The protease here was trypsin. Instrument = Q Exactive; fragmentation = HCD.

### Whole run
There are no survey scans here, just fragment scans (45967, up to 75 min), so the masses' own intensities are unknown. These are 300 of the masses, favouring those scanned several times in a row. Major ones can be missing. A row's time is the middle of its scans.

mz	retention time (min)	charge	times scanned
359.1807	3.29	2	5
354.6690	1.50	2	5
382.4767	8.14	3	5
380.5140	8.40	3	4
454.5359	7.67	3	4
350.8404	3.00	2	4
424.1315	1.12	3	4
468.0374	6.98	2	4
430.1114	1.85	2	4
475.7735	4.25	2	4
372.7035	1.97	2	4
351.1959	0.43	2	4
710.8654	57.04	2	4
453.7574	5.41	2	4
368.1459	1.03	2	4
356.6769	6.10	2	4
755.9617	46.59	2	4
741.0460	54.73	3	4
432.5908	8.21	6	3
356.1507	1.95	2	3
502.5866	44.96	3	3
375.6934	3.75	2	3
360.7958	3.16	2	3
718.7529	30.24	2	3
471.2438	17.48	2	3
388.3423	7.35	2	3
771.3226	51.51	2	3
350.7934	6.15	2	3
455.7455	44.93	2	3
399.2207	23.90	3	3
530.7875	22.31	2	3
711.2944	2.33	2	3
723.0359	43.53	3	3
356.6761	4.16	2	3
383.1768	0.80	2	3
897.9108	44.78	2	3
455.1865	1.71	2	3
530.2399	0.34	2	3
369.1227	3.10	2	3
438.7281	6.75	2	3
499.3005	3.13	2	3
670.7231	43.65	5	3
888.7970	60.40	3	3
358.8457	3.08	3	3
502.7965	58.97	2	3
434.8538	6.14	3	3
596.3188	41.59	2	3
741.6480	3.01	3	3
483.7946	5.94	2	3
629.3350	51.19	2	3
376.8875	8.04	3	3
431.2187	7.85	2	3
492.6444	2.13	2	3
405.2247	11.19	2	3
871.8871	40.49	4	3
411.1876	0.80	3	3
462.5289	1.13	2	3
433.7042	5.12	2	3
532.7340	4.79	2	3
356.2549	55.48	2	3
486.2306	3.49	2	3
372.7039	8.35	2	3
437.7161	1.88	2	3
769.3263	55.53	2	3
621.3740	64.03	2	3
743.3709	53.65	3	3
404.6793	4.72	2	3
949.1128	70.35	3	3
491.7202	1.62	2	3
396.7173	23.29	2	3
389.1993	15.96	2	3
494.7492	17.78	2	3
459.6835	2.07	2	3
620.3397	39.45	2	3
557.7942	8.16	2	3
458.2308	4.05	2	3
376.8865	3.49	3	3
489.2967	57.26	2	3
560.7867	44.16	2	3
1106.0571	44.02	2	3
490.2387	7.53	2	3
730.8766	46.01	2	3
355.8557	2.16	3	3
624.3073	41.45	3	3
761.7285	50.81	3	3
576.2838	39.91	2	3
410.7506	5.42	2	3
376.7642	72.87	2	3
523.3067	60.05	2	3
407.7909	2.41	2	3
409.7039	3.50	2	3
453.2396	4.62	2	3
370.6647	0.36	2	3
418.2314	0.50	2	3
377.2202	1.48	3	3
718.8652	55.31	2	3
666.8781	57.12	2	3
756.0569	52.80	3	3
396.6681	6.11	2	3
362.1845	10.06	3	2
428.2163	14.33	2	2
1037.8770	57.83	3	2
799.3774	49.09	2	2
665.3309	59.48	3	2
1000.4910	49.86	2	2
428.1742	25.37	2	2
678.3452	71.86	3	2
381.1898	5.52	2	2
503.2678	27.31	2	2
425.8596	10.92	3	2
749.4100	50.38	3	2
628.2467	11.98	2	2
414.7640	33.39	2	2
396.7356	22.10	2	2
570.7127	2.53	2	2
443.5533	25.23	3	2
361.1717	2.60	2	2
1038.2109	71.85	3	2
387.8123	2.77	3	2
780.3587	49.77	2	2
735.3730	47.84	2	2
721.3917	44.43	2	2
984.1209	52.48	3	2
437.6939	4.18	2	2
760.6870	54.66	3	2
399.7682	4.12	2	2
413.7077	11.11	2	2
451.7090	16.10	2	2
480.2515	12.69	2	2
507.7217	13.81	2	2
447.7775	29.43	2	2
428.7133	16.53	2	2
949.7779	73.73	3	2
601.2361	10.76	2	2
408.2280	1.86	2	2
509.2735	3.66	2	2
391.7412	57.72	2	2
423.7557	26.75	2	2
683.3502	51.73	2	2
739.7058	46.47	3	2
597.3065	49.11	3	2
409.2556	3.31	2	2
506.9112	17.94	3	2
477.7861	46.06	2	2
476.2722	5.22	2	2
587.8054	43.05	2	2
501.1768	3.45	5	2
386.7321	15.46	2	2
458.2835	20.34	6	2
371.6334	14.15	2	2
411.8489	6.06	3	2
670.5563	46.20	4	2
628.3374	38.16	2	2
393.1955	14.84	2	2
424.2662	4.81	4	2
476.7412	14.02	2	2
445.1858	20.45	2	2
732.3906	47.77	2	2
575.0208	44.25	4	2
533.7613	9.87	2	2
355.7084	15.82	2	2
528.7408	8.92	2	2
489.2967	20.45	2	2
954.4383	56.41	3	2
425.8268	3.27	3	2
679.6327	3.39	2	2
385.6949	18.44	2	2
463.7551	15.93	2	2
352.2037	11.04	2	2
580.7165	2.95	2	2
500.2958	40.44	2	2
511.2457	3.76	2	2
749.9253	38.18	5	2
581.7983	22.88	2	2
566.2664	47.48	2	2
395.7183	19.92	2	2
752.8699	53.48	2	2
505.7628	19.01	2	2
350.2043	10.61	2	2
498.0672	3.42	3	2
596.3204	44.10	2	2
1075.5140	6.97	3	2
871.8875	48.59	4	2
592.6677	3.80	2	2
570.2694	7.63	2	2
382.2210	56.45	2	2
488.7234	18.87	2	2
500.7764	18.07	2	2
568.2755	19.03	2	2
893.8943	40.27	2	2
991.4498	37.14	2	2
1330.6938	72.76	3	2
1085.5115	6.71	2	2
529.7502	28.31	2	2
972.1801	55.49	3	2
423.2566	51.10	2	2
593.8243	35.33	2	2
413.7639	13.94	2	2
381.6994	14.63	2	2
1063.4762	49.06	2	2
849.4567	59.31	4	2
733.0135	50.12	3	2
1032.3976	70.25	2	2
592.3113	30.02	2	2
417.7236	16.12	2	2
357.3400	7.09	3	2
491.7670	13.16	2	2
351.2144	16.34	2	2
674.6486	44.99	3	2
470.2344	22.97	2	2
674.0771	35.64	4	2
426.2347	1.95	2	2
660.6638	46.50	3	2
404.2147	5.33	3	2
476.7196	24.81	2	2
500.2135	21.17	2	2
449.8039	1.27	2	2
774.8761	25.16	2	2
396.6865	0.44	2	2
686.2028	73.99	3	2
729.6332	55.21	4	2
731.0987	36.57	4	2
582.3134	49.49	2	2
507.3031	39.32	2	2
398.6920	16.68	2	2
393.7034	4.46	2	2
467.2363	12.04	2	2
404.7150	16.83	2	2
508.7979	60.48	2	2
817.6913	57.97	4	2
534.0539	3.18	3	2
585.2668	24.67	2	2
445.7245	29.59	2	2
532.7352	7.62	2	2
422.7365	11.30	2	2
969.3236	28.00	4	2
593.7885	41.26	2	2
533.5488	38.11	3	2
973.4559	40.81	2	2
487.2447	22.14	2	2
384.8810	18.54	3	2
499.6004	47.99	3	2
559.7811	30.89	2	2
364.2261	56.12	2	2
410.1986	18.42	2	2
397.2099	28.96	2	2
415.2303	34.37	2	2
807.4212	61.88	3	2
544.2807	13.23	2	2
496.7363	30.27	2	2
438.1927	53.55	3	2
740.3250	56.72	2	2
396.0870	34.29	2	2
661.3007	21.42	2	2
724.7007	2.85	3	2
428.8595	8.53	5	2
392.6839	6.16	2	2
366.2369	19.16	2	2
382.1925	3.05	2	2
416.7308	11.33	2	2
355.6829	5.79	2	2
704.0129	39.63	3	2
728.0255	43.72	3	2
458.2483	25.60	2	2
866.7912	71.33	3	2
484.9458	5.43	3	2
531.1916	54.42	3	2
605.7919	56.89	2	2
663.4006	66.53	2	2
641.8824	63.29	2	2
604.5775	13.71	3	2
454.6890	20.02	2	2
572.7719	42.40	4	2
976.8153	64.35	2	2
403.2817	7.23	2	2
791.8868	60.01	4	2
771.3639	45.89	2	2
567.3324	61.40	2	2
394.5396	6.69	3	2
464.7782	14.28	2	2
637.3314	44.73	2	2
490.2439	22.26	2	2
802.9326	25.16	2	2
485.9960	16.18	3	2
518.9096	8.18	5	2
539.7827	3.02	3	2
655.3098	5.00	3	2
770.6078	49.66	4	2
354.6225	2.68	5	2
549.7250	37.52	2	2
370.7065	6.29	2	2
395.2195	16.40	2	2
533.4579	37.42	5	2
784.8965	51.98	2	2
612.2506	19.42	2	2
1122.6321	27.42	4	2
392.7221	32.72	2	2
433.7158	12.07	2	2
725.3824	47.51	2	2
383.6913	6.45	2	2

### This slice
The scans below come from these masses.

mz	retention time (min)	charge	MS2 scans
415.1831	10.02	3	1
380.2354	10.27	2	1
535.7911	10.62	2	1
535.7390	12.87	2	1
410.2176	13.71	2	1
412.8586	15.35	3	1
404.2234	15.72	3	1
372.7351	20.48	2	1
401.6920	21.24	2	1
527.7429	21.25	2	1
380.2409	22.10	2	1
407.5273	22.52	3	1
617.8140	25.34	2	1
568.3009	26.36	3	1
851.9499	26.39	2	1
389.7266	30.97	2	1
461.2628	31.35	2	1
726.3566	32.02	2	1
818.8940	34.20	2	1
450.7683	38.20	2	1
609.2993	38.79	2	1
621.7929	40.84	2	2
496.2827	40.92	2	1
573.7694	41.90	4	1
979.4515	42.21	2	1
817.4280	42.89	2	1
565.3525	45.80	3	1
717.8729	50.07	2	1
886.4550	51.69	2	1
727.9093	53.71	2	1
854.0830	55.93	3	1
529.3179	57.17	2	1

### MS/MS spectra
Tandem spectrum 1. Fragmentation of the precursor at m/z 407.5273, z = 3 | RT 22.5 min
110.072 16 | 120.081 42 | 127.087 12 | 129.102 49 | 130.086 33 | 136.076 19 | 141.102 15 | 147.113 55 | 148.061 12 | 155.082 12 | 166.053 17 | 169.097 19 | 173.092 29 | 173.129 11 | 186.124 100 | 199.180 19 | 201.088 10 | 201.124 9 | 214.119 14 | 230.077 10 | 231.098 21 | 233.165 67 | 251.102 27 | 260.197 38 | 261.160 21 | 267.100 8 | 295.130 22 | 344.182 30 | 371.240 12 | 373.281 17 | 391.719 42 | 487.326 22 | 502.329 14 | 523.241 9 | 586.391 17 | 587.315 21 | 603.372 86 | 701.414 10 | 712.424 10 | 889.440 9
Peptide: AEMSEHLFEK
Certainty: high
Fragment assignments: 147.113 [y1] | 889.440 [y7] | 201.088 [b2] | 129.102 [y1-18] | 130.086 [y1-17] | 173.092 [a2] | 110.072 [imm H] | 120.081 [imm F]

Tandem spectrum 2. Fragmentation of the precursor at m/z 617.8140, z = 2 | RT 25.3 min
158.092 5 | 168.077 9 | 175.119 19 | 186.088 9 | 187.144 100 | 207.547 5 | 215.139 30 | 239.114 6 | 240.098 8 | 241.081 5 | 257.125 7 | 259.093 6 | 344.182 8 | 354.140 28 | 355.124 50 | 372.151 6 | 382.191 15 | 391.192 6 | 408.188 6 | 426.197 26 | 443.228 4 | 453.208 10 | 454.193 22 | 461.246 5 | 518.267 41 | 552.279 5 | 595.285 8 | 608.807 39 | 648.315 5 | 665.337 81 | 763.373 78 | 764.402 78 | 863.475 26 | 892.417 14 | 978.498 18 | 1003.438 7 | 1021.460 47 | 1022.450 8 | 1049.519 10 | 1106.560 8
Peptide: QGADVVFGSAQR
Certainty: very high
Fragment assignments: 175.119 [y1] | 461.246 [y4] | 518.267 [y5] | 665.337 [y6] | 764.402 [y7] | 863.475 [y8] | 978.498 [y9] | 1106.560 [y11] | 186.088 [b2] | 257.125 [b3] | 372.151 [b4] | 648.315 [y6-17] | 168.077 [b2-18] | 239.114 [b3-18] | 240.098 [b3-17] | 354.140 [b4-18] | 355.124 [b4-17] | 453.208 [b5-18] | 454.193 [b5-17] | 552.279 [b6-18] | 158.092 [a2] | 608.807 [parent-18^2]

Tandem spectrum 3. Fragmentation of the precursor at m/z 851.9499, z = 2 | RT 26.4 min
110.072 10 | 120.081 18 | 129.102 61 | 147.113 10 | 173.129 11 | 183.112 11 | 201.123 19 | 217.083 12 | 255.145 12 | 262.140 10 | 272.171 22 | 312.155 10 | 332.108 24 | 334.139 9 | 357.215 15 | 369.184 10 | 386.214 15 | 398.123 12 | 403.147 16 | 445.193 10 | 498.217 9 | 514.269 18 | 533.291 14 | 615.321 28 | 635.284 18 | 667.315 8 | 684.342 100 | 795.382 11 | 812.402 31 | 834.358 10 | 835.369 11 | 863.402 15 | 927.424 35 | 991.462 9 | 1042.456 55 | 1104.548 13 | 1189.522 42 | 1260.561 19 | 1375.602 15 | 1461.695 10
Peptide: LKDLEIQSQDGTLDK
Certainty: high
Fragment assignments: 147.113 [y1] | 262.140 [y2] | 533.291 [y5] | 863.402 [y8] | 991.462 [y9] | 1104.548 [y10] | 1461.695 [y13] | 357.215 [b3] | 129.102 [y1-18]

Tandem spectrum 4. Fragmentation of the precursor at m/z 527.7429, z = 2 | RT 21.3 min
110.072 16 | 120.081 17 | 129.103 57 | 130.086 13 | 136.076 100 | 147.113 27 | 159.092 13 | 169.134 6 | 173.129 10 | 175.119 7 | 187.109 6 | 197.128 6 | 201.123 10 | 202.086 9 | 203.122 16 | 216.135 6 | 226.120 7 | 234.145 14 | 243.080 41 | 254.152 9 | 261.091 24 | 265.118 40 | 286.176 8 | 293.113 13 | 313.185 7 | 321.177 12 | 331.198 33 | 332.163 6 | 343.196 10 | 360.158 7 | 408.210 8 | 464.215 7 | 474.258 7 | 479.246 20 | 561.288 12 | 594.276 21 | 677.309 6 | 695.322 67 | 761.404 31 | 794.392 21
Peptide: [Acetyl]-SMVTDASSSK
Certainty: very high
Fragment assignments: 147.113 [y1] | 234.145 [y2] | 321.177 [y3] | 408.210 [y4] | 479.246 [y5] | 594.276 [y6] | 695.322 [y7] | 794.392 [y8] | 261.091 [b2] | 360.158 [b3] | 129.103 [y1-18] | 130.086 [y1-17] | 216.135 [y2-18] | 677.309 [y7-18] | 243.080 [b2-18] | 332.163 [a3]

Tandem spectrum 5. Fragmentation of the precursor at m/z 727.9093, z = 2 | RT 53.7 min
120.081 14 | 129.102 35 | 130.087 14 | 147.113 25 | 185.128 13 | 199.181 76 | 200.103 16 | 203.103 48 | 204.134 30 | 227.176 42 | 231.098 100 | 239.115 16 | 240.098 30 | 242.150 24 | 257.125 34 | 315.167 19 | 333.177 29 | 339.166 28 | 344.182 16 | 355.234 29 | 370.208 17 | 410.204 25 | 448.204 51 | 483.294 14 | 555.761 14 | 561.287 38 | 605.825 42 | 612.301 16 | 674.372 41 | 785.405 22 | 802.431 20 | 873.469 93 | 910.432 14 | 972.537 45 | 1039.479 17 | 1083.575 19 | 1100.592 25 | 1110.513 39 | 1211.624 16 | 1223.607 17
Peptide: ILQQVAQLLDEGK
Certainty: high
Fragment assignments: 147.113 [y1] | 204.134 [y2] | 333.177 [y3] | 448.204 [y4] | 561.287 [y5] | 674.372 [y6] | 802.431 [y7] | 873.469 [y8] | 972.537 [y9] | 1100.592 [y10] | 227.176 [b2] | 355.234 [b3] | 483.294 [b4] | 129.102 [y1-18] | 130.087 [y1-17] | 315.167 [y3-18] | 785.405 [y7-17] | 1083.575 [y10-17] | 1211.624 [y11-17] | 605.825 [y11-18^2] | 199.181 [a2] | 200.103 [internal AQ] | 242.150 [internal LQ] | 257.125 [internal QQ] | 370.208 [internal LQQ]

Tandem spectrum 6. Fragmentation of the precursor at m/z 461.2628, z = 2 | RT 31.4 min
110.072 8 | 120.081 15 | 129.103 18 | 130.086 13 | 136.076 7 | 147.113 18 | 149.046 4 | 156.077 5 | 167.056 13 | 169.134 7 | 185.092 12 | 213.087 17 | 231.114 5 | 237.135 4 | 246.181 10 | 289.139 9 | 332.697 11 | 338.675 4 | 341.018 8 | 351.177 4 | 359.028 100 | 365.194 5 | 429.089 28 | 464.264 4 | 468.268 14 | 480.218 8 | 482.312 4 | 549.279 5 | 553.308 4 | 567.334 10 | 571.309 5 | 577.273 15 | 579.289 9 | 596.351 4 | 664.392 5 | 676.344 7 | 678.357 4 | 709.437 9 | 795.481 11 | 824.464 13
Peptide: PDLNHVVK
Certainty: very high
Fragment assignments: 147.113 [y1] | 246.181 [y2] | 482.312 [y4] | 596.351 [y5] | 709.437 [y6] | 824.464 [y7] | 213.087 [b2] | 577.273 [b5] | 289.139 [b5^2] | 676.344 [b6] | 338.675 [b6^2] | 129.103 [y1-18] | 130.086 [y1-17] | 185.092 [a2] | 549.279 [a5] | 351.177 [internal NHV] | 365.194 [internal LNH] | 464.264 [internal LNHV] | 480.218 [internal DLNH] | 110.072 [imm H]

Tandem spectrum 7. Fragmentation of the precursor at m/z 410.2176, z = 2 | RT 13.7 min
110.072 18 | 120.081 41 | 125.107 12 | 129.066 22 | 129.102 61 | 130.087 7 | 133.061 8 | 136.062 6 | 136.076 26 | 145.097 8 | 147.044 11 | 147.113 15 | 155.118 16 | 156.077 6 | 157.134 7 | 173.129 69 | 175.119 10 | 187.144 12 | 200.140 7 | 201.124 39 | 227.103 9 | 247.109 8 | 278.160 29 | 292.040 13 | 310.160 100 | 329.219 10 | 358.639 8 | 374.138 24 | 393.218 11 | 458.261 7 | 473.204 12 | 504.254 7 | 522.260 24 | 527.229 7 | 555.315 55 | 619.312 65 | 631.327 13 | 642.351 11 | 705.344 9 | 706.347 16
Peptide: LSPEM[Oxidation]VK
Certainty: very high
Fragment assignments: 147.113 [y1] | 393.218 [y3] | 522.260 [y4] | 619.312 [y5] | 310.160 [y5^2] | 706.347 [y6] | 201.124 [b2] | 129.102 [y1-18] | 130.087 [y1-17] | 329.219 [y3-64] | 458.261 [y4-64] | 504.254 [y4-18] | 555.315 [y5-64] | 278.160 [y5-64^2] | 642.351 [y6-64] | 173.129 [a2] | 227.103 [internal PE] | 374.138 [internal PEM[Oxidation]] | 473.204 [internal PEM[Oxidation]V]

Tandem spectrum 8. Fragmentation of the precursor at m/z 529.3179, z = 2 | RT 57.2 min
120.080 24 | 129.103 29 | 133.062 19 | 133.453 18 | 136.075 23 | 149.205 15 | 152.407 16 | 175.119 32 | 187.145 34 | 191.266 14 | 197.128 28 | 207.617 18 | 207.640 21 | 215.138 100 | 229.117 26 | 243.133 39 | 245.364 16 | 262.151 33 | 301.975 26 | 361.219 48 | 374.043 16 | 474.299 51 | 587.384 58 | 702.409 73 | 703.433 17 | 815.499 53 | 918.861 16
Peptide: ELLDLLVSR
Certainty: very high
Fragment assignments: 175.119 [y1] | 262.151 [y2] | 361.219 [y3] | 474.299 [y4] | 587.384 [y5] | 702.409 [y6] | 815.499 [y7] | 243.133 [b2] | 215.138 [a2] | 229.117 [internal LD]

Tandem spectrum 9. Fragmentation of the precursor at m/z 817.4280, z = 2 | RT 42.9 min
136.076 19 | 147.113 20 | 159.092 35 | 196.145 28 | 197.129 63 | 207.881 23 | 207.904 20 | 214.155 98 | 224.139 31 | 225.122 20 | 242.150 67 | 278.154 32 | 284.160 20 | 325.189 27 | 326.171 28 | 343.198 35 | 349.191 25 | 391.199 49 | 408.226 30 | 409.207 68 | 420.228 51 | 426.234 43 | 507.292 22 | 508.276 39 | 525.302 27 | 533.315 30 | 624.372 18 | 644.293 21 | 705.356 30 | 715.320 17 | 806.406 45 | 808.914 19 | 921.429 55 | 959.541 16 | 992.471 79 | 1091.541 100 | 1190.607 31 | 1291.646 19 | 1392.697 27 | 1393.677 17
Peptide: QLTTVVADTGDIAAMK
Certainty: very high
Fragment assignments: 147.113 [y1] | 278.154 [y2] | 349.191 [y3] | 420.228 [y4] | 533.315 [y5] | 705.356 [y7] | 806.406 [y8] | 921.429 [y9] | 992.471 [y10] | 1091.541 [y11] | 1190.607 [y12] | 1291.646 [y13] | 1392.697 [y14] | 242.150 [b2] | 343.198 [b3] | 224.139 [b2-18] | 225.122 [b2-17] | 325.189 [b3-18] | 326.171 [b3-17] | 426.234 [b4-18] | 525.302 [b5-18] | 624.372 [b6-18] | 214.155 [a2] | 808.914 [parent-17^2]

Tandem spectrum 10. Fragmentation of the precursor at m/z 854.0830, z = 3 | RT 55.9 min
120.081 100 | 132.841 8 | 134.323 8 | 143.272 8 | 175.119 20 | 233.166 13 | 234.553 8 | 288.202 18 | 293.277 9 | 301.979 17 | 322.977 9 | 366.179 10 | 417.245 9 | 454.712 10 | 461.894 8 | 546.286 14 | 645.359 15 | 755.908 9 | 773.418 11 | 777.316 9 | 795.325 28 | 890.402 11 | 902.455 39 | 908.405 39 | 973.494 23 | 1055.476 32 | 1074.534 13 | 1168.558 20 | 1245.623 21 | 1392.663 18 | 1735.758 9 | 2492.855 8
Peptide: EHVGEENIFIFGNTAEQVEELR
Certainty: very high
Fragment assignments: 175.119 [y1] | 288.202 [y2] | 417.245 [y3] | 546.286 [y4] | 645.359 [y5] | 773.418 [y6] | 902.455 [y7] | 973.494 [y8] | 1074.534 [y9] | 1245.623 [y11] | 1392.663 [y12] | 366.179 [b3] | 795.325 [b7] | 908.405 [b8] | 454.712 [b8^2] | 1055.476 [b9] | 1168.558 [b10] | 777.316 [b7-18] | 890.402 [b8-18] | 120.081 [imm F]

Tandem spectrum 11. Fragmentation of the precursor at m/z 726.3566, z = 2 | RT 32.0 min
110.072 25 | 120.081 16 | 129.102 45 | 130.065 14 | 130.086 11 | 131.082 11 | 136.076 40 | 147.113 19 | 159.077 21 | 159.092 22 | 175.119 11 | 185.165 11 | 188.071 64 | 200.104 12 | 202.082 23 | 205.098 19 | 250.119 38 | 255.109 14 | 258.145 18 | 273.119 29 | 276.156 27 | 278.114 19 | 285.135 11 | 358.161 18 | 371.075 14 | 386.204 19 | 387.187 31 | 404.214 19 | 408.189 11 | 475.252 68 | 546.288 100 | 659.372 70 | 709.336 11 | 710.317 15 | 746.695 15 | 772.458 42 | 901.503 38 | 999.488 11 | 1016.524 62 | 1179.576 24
Peptide: ASNYDELLAAQEK
Certainty: very high
Fragment assignments: 147.113 [y1] | 276.156 [y2] | 404.214 [y3] | 475.252 [y4] | 546.288 [y5] | 659.372 [y6] | 772.458 [y7] | 901.503 [y8] | 1016.524 [y9] | 1179.576 [y10] | 159.077 [b2] | 273.119 [b3] | 129.102 [y1-18] | 130.086 [y1-17] | 258.145 [y2-18] | 386.204 [y3-18] | 387.187 [y3-17] | 999.488 [y9-17] | 255.109 [b3-18] | 131.082 [a2] | 200.104 [internal AQ] | 202.082 [internal SN] | 250.119 [internal NY-28] | 278.114 [internal NY] | 358.161 [internal DEL] | 136.076 [imm Y]

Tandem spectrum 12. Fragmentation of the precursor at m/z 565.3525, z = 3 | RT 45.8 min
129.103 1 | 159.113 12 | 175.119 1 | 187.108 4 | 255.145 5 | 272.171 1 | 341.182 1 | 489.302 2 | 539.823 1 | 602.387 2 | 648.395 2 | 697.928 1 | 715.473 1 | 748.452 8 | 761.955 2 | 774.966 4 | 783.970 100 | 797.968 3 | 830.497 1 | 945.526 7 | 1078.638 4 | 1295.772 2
Peptide: none found

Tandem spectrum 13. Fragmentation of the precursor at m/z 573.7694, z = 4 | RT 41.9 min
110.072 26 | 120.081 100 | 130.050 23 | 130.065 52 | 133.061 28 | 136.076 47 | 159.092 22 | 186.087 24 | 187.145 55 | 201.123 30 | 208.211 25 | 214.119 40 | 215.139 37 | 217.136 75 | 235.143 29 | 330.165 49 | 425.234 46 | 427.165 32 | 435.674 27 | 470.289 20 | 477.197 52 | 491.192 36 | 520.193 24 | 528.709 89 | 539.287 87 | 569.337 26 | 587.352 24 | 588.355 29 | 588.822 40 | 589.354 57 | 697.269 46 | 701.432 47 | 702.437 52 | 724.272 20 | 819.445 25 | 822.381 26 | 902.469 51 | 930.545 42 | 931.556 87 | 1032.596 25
Peptide: unidentified

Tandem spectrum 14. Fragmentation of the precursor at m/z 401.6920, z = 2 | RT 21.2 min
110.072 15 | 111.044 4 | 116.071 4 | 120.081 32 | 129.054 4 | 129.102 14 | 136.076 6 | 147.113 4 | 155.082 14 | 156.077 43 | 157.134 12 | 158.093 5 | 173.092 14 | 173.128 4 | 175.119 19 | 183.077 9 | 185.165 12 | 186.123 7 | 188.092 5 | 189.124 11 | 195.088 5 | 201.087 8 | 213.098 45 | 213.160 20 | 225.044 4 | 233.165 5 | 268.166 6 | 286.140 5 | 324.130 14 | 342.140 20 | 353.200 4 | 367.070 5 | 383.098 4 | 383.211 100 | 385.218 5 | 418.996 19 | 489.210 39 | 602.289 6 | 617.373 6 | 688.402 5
Peptide: EAIFEGH
Certainty: very high
Fragment assignments: 156.077 [y1] | 213.098 [y2] | 342.140 [y3] | 489.210 [y4] | 602.289 [y5] | 201.087 [b2] | 195.088 [y2-18] | 324.130 [y3-18] | 183.077 [b2-18] | 173.092 [a2] | 110.072 [imm H] | 120.081 [imm F]

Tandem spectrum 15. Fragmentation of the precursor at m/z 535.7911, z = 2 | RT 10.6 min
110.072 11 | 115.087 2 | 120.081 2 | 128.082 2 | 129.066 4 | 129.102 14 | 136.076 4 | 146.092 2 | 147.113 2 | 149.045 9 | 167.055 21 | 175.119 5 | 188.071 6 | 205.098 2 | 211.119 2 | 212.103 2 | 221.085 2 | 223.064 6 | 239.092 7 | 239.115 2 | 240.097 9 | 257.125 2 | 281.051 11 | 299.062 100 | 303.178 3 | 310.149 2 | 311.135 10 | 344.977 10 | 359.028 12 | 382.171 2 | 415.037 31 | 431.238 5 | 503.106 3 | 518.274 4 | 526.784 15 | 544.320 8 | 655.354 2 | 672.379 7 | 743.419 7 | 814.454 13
Peptide: QQAAQLQQR
Certainty: very high
Fragment assignments: 175.119 [y1] | 303.178 [y2] | 431.238 [y3] | 544.320 [y4] | 672.379 [y5] | 743.419 [y6] | 814.454 [y7] | 257.125 [b2] | 655.354 [y5-17] | 239.115 [b2-18] | 240.097 [b2-17] | 310.149 [b3-18] | 311.135 [b3-17] | 382.171 [b4-17] | 526.784 [parent-18^2]

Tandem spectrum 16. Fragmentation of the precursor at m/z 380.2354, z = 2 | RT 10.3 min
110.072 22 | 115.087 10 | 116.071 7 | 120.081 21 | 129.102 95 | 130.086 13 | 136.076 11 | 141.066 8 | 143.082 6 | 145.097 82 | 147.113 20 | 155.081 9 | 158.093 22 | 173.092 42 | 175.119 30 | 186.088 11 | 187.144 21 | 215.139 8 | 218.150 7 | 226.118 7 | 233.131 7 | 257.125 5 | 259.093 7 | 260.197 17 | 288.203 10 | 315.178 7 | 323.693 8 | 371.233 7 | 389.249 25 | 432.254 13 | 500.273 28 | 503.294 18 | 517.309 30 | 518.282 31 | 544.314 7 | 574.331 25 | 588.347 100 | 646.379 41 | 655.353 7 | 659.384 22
Peptide: LTGVELK
Certainty: very low
Lower-ranked matches: LTGIDLK (very low); LTGEVLK (very low)
Different peptides fit this precursor.
Fragment assignments under the best match: 147.113 [y1] | 260.197 [y2] | 646.379 [y6] | 323.693 [y6^2] | 215.139 [b2] | 371.233 [b4] | 500.273 [b5] | 129.102 [y1-18] | 130.086 [y1-17] | 315.178 [y6-17^2] | 187.144 [a2]
Likely co-fragmented peptide: TAAQTLR, charge 2, m/z 380.72; its peaks: 173.092 [b2] | 175.119 [y1] | 288.203 [y2] | 389.249 [y3] | 517.309 [y4] | 588.347 [y5] | 659.384 [y6]

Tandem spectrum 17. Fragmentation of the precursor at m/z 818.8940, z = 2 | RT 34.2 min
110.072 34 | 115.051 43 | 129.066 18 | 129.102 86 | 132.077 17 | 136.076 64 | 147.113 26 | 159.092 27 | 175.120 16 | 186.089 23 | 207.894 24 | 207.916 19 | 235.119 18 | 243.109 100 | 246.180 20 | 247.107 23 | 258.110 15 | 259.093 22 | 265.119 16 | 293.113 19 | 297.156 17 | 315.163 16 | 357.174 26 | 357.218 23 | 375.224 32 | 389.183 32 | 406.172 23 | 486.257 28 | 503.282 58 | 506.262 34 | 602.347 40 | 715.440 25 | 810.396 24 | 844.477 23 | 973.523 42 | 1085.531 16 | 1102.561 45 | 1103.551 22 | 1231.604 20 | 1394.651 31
Peptide: GGQYEEEELVQEVK
Certainty: very high
Fragment assignments: 147.113 [y1] | 246.180 [y2] | 375.224 [y3] | 503.282 [y4] | 602.347 [y5] | 715.440 [y6] | 844.477 [y7] | 973.523 [y8] | 1102.561 [y9] | 1231.604 [y10] | 1394.651 [y11] | 115.051 [b2] | 243.109 [b3] | 406.172 [b4] | 129.102 [y1-18] | 357.218 [y3-18] | 486.257 [y4-17] | 1085.531 [y9-17] | 186.089 [internal GQ] | 258.110 [internal QE] | 259.093 [internal EE] | 265.119 [internal YE-28] | 293.113 [internal YE] | 357.174 [internal VQE] | 136.076 [imm Y]

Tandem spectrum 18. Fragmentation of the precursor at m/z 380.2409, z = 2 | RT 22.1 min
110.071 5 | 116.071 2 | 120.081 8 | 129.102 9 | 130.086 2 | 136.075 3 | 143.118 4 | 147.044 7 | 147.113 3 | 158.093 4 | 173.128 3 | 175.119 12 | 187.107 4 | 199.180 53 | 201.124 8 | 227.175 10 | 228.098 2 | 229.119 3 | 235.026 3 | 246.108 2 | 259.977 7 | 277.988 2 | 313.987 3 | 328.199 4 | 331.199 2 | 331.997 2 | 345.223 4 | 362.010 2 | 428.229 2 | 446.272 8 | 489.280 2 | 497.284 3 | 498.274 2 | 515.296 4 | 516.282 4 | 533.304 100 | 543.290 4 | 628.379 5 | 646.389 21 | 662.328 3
Peptide: LLSTGLR
Certainty: high
Fragment assignments: 175.119 [y1] | 345.223 [y3] | 446.272 [y4] | 533.304 [y5] | 646.389 [y6] | 227.175 [b2] | 158.093 [y1-17] | 328.199 [y3-17] | 515.296 [y5-18] | 516.282 [y5-17] | 628.379 [y6-18] | 199.180 [a2] | 173.128 [internal LS-28] | 201.124 [internal LS] | 228.098 [internal STG-18] | 246.108 [internal STG]

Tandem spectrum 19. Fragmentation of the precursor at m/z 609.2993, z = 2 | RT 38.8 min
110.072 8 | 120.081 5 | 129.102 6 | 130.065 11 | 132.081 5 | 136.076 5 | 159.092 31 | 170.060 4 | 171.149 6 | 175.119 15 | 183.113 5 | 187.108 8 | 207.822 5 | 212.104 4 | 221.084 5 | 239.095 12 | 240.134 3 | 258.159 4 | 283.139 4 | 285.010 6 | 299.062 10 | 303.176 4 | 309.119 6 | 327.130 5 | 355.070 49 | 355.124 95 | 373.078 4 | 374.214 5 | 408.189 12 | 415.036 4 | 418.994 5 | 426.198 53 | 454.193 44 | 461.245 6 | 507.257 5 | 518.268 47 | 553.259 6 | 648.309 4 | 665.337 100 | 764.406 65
Against scan 2, this peptide measures about 17.03 Da lighter. Recurring here: scan 2's y1, y4, y5, y6 and y7. Shifted by that mass: scan 2's b4 to 355.124.
Peptide: [Gln->pyro-Glu]-QGADVVFGSAQR
Certainty: very high
Fragment assignments: 175.119 [y1] | 303.176 [y2] | 374.214 [y3] | 461.245 [y4] | 518.268 [y5] | 665.337 [y6] | 764.406 [y7] | 355.124 [b4] | 454.193 [b5] | 553.259 [b6] | 648.309 [y6-17] | 212.104 [a3] | 327.130 [a4] | 426.198 [a5] | 120.081 [imm F]

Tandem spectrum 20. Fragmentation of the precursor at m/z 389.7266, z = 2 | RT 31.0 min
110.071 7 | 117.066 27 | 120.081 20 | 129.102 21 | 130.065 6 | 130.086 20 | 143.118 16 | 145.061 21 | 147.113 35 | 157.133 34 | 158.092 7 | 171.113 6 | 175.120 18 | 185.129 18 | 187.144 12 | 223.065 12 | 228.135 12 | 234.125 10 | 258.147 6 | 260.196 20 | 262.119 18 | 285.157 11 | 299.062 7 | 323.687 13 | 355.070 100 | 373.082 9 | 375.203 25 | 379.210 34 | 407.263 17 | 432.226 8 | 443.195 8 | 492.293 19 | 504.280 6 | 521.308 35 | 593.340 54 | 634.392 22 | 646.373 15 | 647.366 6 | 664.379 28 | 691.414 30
Peptide: SGLNFIK
Certainty: very high
Fragment assignments: 147.113 [y1] | 260.196 [y2] | 407.263 [y3] | 521.308 [y4] | 634.392 [y5] | 691.414 [y6] | 145.061 [b2] | 258.147 [b3] | 129.102 [y1-18] | 130.086 [y1-17] | 504.280 [y4-17] | 117.066 [a2] | 285.157 [internal GLN] | 375.203 [internal LNF] | 432.226 [internal GLNF] | 120.081 [imm F]

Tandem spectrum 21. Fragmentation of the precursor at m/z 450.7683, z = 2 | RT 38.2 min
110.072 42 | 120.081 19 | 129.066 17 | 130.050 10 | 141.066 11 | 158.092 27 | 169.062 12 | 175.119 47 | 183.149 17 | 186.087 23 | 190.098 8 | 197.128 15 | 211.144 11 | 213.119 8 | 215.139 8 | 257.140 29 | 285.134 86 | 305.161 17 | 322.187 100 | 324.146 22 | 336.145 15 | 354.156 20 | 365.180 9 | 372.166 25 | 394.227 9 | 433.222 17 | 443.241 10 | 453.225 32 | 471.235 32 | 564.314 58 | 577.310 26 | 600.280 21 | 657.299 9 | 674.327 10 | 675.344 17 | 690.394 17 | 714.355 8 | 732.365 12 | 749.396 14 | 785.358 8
Peptide: LPLTGPFR
Certainty: very high
Fragment assignments: 175.119 [y1] | 322.187 [y2] | 577.310 [y5] | 690.394 [y6] | 394.227 [y7^2] | 211.144 [b2] | 158.092 [y1-17] | 305.161 [y2-17] | 183.149 [a2] | 120.081 [imm F]
Likely co-fragmented peptide: HFSVEGQLEFR, charge 3, m/z 450.23; its peaks: 285.134 [b2] | 372.166 [b3] | 471.235 [b4] | 564.314 [y4] | 600.280 [b5] | 657.299 [b6] | 749.396 [y6] | 785.358 [b7]

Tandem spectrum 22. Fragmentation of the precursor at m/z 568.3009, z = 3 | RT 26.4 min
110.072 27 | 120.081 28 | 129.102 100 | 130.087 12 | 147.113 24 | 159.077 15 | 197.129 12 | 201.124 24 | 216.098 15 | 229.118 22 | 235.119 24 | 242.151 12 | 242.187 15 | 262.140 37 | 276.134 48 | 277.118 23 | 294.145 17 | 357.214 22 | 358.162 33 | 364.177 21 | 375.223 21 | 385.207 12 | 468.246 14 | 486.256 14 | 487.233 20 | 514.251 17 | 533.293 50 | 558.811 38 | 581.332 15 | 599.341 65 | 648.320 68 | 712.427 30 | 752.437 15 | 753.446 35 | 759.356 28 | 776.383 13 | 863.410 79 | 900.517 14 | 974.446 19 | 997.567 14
Same neutral mass as scan 3, in a different charge state and at about the same time. The peaks in common include scan 3's b3, y1, y2, y5 and y8.
Peptide: LKDLEIQSQDGTLDK
Certainty: very high
Fragment assignments: 147.113 [y1] | 262.140 [y2] | 375.223 [y3] | 533.293 [y5] | 648.320 [y6] | 776.383 [y7] | 863.410 [y8] | 242.187 [b2] | 357.214 [b3] | 599.341 [b5] | 712.427 [b6] | 129.102 [y1-18] | 130.087 [y1-17] | 759.356 [y7-17] | 974.446 [y9-17] | 487.233 [y9-18^2] | 581.332 [b5-18] | 159.077 [internal GT] | 201.124 [internal DL-28] | 216.098 [internal QS] | 229.118 [internal DL] | 242.151 [internal IQ] | 358.162 [internal DLE] | 486.256 [internal KDLE]

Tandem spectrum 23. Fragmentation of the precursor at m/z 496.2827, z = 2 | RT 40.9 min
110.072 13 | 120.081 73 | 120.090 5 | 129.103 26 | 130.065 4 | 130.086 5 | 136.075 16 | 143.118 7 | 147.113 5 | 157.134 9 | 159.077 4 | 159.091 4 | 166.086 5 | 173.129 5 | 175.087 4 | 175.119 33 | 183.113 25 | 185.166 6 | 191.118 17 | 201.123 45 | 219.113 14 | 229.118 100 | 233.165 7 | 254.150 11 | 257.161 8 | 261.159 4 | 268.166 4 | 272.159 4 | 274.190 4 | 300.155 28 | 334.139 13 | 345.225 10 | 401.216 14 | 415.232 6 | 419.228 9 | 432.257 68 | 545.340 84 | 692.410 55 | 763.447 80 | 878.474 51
Peptide: LDAFLSAVR
Certainty: very high
Fragment assignments: 175.119 [y1] | 274.190 [y2] | 345.225 [y3] | 432.257 [y4] | 545.340 [y5] | 692.410 [y6] | 763.447 [y7] | 878.474 [y8] | 229.118 [b2] | 300.155 [b3] | 257.161 [y2-17] | 415.232 [y4-17] | 201.123 [a2] | 272.159 [a3] | 159.077 [internal SA] | 191.118 [internal AF-28] | 219.113 [internal AF] | 233.165 [internal FL-28] | 261.159 [internal FL] | 334.139 [internal DAF] | 419.228 [internal AFLS] | 120.081 [imm F]

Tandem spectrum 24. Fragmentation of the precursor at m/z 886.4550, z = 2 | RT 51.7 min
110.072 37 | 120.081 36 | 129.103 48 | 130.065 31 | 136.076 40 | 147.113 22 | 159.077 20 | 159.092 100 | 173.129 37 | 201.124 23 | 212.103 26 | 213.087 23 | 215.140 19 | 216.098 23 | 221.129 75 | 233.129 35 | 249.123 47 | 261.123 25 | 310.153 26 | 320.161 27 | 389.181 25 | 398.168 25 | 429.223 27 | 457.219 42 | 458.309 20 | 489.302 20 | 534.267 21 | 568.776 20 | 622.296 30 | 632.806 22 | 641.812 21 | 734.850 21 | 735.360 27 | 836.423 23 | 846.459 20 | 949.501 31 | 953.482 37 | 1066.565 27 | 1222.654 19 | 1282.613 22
Peptide: TFAETGVDYISVGALTK
Certainty: high
Fragment assignments: 147.113 [y1] | 489.302 [y5] | 1066.565 [y10] | 1222.654 [y12] | 249.123 [b2] | 320.161 [b3] | 129.103 [y1-18] | 221.129 [a2] | 120.081 [imm F] | 136.076 [imm Y]

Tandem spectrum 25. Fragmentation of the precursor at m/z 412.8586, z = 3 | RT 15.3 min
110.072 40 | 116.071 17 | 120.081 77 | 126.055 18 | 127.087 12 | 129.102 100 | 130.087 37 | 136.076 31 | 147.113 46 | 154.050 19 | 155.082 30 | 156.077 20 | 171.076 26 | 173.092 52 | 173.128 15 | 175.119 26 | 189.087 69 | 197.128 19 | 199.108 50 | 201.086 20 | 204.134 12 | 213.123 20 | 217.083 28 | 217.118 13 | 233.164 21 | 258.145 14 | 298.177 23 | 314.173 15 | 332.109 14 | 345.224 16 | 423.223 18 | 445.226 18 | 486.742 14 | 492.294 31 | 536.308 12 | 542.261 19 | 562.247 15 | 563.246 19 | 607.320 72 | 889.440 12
Compared with scan 1, this peptide measures about 15.99 Da heavier. Recurring here: scan 1's b2, y1 and y7.
Peptide: AEM[Oxidation]SEHLFEK
Certainty: very high
Fragment assignments: 147.113 [y1] | 423.223 [y3] | 536.308 [y4] | 889.440 [y7] | 445.226 [y7^2] | 201.086 [b2] | 129.102 [y1-18] | 130.087 [y1-17] | 258.145 [y2-18] | 173.092 [a2] | 110.072 [imm H] | 120.081 [imm F]

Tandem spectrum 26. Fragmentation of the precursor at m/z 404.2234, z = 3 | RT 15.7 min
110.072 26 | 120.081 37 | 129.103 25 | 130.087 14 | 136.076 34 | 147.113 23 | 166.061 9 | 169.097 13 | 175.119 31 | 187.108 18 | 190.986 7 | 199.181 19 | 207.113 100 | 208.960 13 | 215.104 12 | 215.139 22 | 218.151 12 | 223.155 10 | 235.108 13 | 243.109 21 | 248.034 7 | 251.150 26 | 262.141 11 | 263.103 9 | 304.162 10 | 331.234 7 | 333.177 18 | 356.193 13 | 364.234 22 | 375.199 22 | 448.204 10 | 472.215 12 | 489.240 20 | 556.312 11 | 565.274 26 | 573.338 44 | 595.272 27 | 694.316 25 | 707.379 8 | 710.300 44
Peptide: IIHIGSTNAER
Certainty: very high
Fragment assignments: 175.119 [y1] | 304.162 [y2] | 375.199 [y3] | 489.240 [y4] | 364.234 [b3] | 472.215 [y4-17] | 199.181 [a2] | 110.072 [imm H]

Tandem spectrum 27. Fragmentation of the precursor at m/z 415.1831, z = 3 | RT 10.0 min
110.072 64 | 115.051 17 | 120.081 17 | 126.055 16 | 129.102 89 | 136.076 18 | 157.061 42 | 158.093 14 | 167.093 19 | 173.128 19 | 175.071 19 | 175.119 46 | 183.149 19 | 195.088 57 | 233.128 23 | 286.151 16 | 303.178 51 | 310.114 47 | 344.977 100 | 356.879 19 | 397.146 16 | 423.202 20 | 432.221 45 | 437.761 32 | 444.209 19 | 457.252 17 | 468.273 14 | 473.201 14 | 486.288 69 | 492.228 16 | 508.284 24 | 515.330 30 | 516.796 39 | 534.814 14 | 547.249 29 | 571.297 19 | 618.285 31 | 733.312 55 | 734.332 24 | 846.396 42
Peptide: SDGHIDADEQR via the M+1 peak
Certainty: very high
Fragment assignments: 175.119 [y1] | 303.178 [y2] | 432.221 [y3] | 547.249 [y4] | 618.285 [y5] | 733.312 [y6] | 846.396 [y7] | 492.228 [y8^2] | 397.146 [b4] | 158.093 [y1-17] | 286.151 [y2-17] | 175.071 [a2] | 310.114 [internal DGH] | 423.202 [internal DGHI] | 110.072 [imm H]

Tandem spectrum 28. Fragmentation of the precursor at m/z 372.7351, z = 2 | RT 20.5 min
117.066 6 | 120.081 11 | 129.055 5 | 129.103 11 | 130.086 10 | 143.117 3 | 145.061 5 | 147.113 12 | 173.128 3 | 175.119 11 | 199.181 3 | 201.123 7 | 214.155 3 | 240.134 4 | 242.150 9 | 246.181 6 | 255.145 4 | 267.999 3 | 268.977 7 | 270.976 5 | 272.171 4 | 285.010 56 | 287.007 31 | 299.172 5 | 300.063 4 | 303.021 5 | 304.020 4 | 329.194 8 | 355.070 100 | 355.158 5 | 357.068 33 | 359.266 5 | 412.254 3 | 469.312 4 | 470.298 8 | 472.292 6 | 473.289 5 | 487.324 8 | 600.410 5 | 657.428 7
Peptide: SGIQIVK
Certainty: very high
Fragment assignments: 147.113 [y1] | 246.181 [y2] | 359.266 [y3] | 487.324 [y4] | 600.410 [y5] | 657.428 [y6] | 145.061 [b2] | 129.103 [y1-18] | 130.086 [y1-17] | 469.312 [y4-18] | 470.298 [y4-17] | 240.134 [b3-18] | 117.066 [a2]

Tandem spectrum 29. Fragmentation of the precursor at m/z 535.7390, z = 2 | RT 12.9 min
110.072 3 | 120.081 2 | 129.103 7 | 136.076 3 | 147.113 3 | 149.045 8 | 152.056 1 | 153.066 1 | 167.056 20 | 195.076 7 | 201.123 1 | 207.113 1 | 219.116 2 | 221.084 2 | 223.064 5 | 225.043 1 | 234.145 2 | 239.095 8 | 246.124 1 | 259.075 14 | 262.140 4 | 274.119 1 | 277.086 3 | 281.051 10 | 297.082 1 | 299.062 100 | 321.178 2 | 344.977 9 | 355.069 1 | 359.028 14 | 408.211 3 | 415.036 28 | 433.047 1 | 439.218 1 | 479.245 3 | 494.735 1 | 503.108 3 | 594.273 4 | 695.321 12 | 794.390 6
Against scan 4, this peptide measures about 15.99 Da heavier. Recurring here: scan 4's y1, y2, y3, y4, y5, y6, y7 and y8. Moved by the same mass: scan 4's b2 to 277.086.
Peptide: [Acetyl]-SM[Oxidation]VTDASSSK
Certainty: very high
Fragment assignments: 147.113 [y1] | 234.145 [y2] | 321.178 [y3] | 408.211 [y4] | 479.245 [y5] | 594.273 [y6] | 695.321 [y7] | 794.390 [y8] | 277.086 [b2] | 129.103 [y1-18] | 259.075 [b2-18]

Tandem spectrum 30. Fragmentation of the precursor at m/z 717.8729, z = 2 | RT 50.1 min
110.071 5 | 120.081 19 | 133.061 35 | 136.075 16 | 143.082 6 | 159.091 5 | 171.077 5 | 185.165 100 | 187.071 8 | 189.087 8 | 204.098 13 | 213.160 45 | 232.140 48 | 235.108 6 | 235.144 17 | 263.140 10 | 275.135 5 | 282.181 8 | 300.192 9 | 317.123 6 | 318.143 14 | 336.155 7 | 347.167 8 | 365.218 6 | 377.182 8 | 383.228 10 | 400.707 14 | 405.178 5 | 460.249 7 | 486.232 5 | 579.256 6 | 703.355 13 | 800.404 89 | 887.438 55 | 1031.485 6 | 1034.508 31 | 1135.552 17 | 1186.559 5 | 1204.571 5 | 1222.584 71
Peptide: VISTFSPGWLDGR
Certainty: moderate
Lower-ranked matches: VISTFSPGWIDGR (very low)
Mass alone cannot separate the I and L versions.
Fragment assignments under the best match: 232.140 [y2] | 347.167 [y3] | 460.249 [y4] | 703.355 [y6] | 800.404 [y7] | 400.707 [y7^2] | 887.438 [y8] | 1034.508 [y9] | 1135.552 [y10] | 1222.584 [y11] | 213.160 [b2] | 300.192 [b3] | 1204.571 [y11-18] | 282.181 [b3-18] | 383.228 [b4-18] | 185.165 [a2] | 171.077 [internal ST-18] | 189.087 [internal ST] | 235.108 [internal FS] | 318.143 [internal STF-18] | 336.155 [internal STF] | 120.081 [imm F] | 159.091 [imm W]

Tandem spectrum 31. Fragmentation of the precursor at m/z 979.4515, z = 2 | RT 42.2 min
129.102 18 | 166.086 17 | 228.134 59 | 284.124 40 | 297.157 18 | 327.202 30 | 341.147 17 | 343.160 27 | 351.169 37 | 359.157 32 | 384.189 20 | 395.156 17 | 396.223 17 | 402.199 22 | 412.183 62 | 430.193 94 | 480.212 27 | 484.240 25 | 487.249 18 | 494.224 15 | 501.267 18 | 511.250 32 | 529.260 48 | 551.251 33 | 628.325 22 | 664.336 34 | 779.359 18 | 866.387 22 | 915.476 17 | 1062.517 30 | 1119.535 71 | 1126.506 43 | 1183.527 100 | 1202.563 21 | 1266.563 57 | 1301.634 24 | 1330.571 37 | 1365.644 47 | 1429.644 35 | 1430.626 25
Peptide: DSVGAVVM[Oxidation]GPYSDLAEGM[Oxidation]K
Certainty: very high
Fragment assignments: 351.169 [y3] | 480.212 [y4] | 551.251 [y5] | 664.336 [y6] | 779.359 [y7] | 866.387 [y8] | 1126.506 [y10] | 1183.527 [y11] | 1330.571 [y12] | 1429.644 [y13] | 359.157 [b4] | 430.193 [b5] | 529.260 [b6] | 628.325 [b7] | 129.102 [y1-18] | 487.249 [y5-64] | 1119.535 [y11-64] | 1266.563 [y12-64] | 284.124 [b3-18] | 341.147 [b4-18] | 412.183 [b5-18] | 511.250 [b6-18] | 402.199 [a5] | 501.267 [a6] | 228.134 [internal VGA] | 327.202 [internal VGAV]

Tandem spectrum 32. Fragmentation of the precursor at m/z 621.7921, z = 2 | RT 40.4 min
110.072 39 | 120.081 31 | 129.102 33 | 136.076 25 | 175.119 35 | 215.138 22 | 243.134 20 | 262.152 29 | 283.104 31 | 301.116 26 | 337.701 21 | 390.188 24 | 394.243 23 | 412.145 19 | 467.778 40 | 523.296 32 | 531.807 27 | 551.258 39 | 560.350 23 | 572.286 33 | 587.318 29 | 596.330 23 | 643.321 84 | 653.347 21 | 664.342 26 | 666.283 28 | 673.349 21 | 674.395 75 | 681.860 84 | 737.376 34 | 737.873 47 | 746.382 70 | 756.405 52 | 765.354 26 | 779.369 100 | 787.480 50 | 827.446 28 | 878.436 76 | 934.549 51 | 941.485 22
Peptide: N[Deamidated]GENALAFYSR
Certainty: moderate
Lower-ranked matches: NGENALAFYSR via the M+1 peak (very low); NGEN[Deamidated]ALAFYSR (very low)
Fragment assignments under the best match: 175.119 [y1] | 262.152 [y2] | 572.286 [y4] | 643.321 [y5] | 756.405 [y6] | 827.446 [y7] | 941.485 [y8] | 283.104 [internal GEN-18] | 301.116 [internal GEN] | 120.081 [imm F] | 136.076 [imm Y]

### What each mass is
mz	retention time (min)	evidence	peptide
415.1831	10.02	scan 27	SDGHIDADEQR via the M+1 peak
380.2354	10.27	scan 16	LTGVELK (only a guess)
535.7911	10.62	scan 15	QQAAQLQQR
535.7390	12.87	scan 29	[Acetyl]-SM[Oxidation]VTDASSSK
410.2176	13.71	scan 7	LSPEM[Oxidation]VK
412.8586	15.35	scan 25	AEM[Oxidation]SEHLFEK
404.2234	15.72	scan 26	IIHIGSTNAER
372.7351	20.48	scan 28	SGIQIVK
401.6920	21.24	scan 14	EAIFEGH
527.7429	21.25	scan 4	[Acetyl]-SMVTDASSSK
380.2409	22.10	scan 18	LLSTGLR
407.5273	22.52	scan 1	AEMSEHLFEK
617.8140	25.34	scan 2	QGADVVFGSAQR
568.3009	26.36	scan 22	LKDLEIQSQDGTLDK
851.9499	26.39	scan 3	LKDLEIQSQDGTLDK
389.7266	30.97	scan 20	SGLNFIK
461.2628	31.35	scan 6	PDLNHVVK
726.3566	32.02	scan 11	ASNYDELLAAQEK
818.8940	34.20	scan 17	GGQYEEEELVQEVK
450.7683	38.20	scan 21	LPLTGPFR
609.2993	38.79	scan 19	[Gln->pyro-Glu]-QGADVVFGSAQR
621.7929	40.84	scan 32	N[Deamidated]GENALAFYSR (modification uncertain)
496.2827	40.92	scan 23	LDAFLSAVR
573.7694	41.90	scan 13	no label
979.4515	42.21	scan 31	DSVGAVVM[Oxidation]GPYSDLAEGM[Oxidation]K
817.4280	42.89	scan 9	QLTTVVADTGDIAAMK
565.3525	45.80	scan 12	no label
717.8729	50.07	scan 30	VISTFSPGWLDGR (I or L uncertain)
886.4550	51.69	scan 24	TFAETGVDYISVGALTK
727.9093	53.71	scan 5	ILQQVAQLLDEGK
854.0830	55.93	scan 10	EHVGEENIFIFGNTAEQVEELR
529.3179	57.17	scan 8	ELLDLLVSR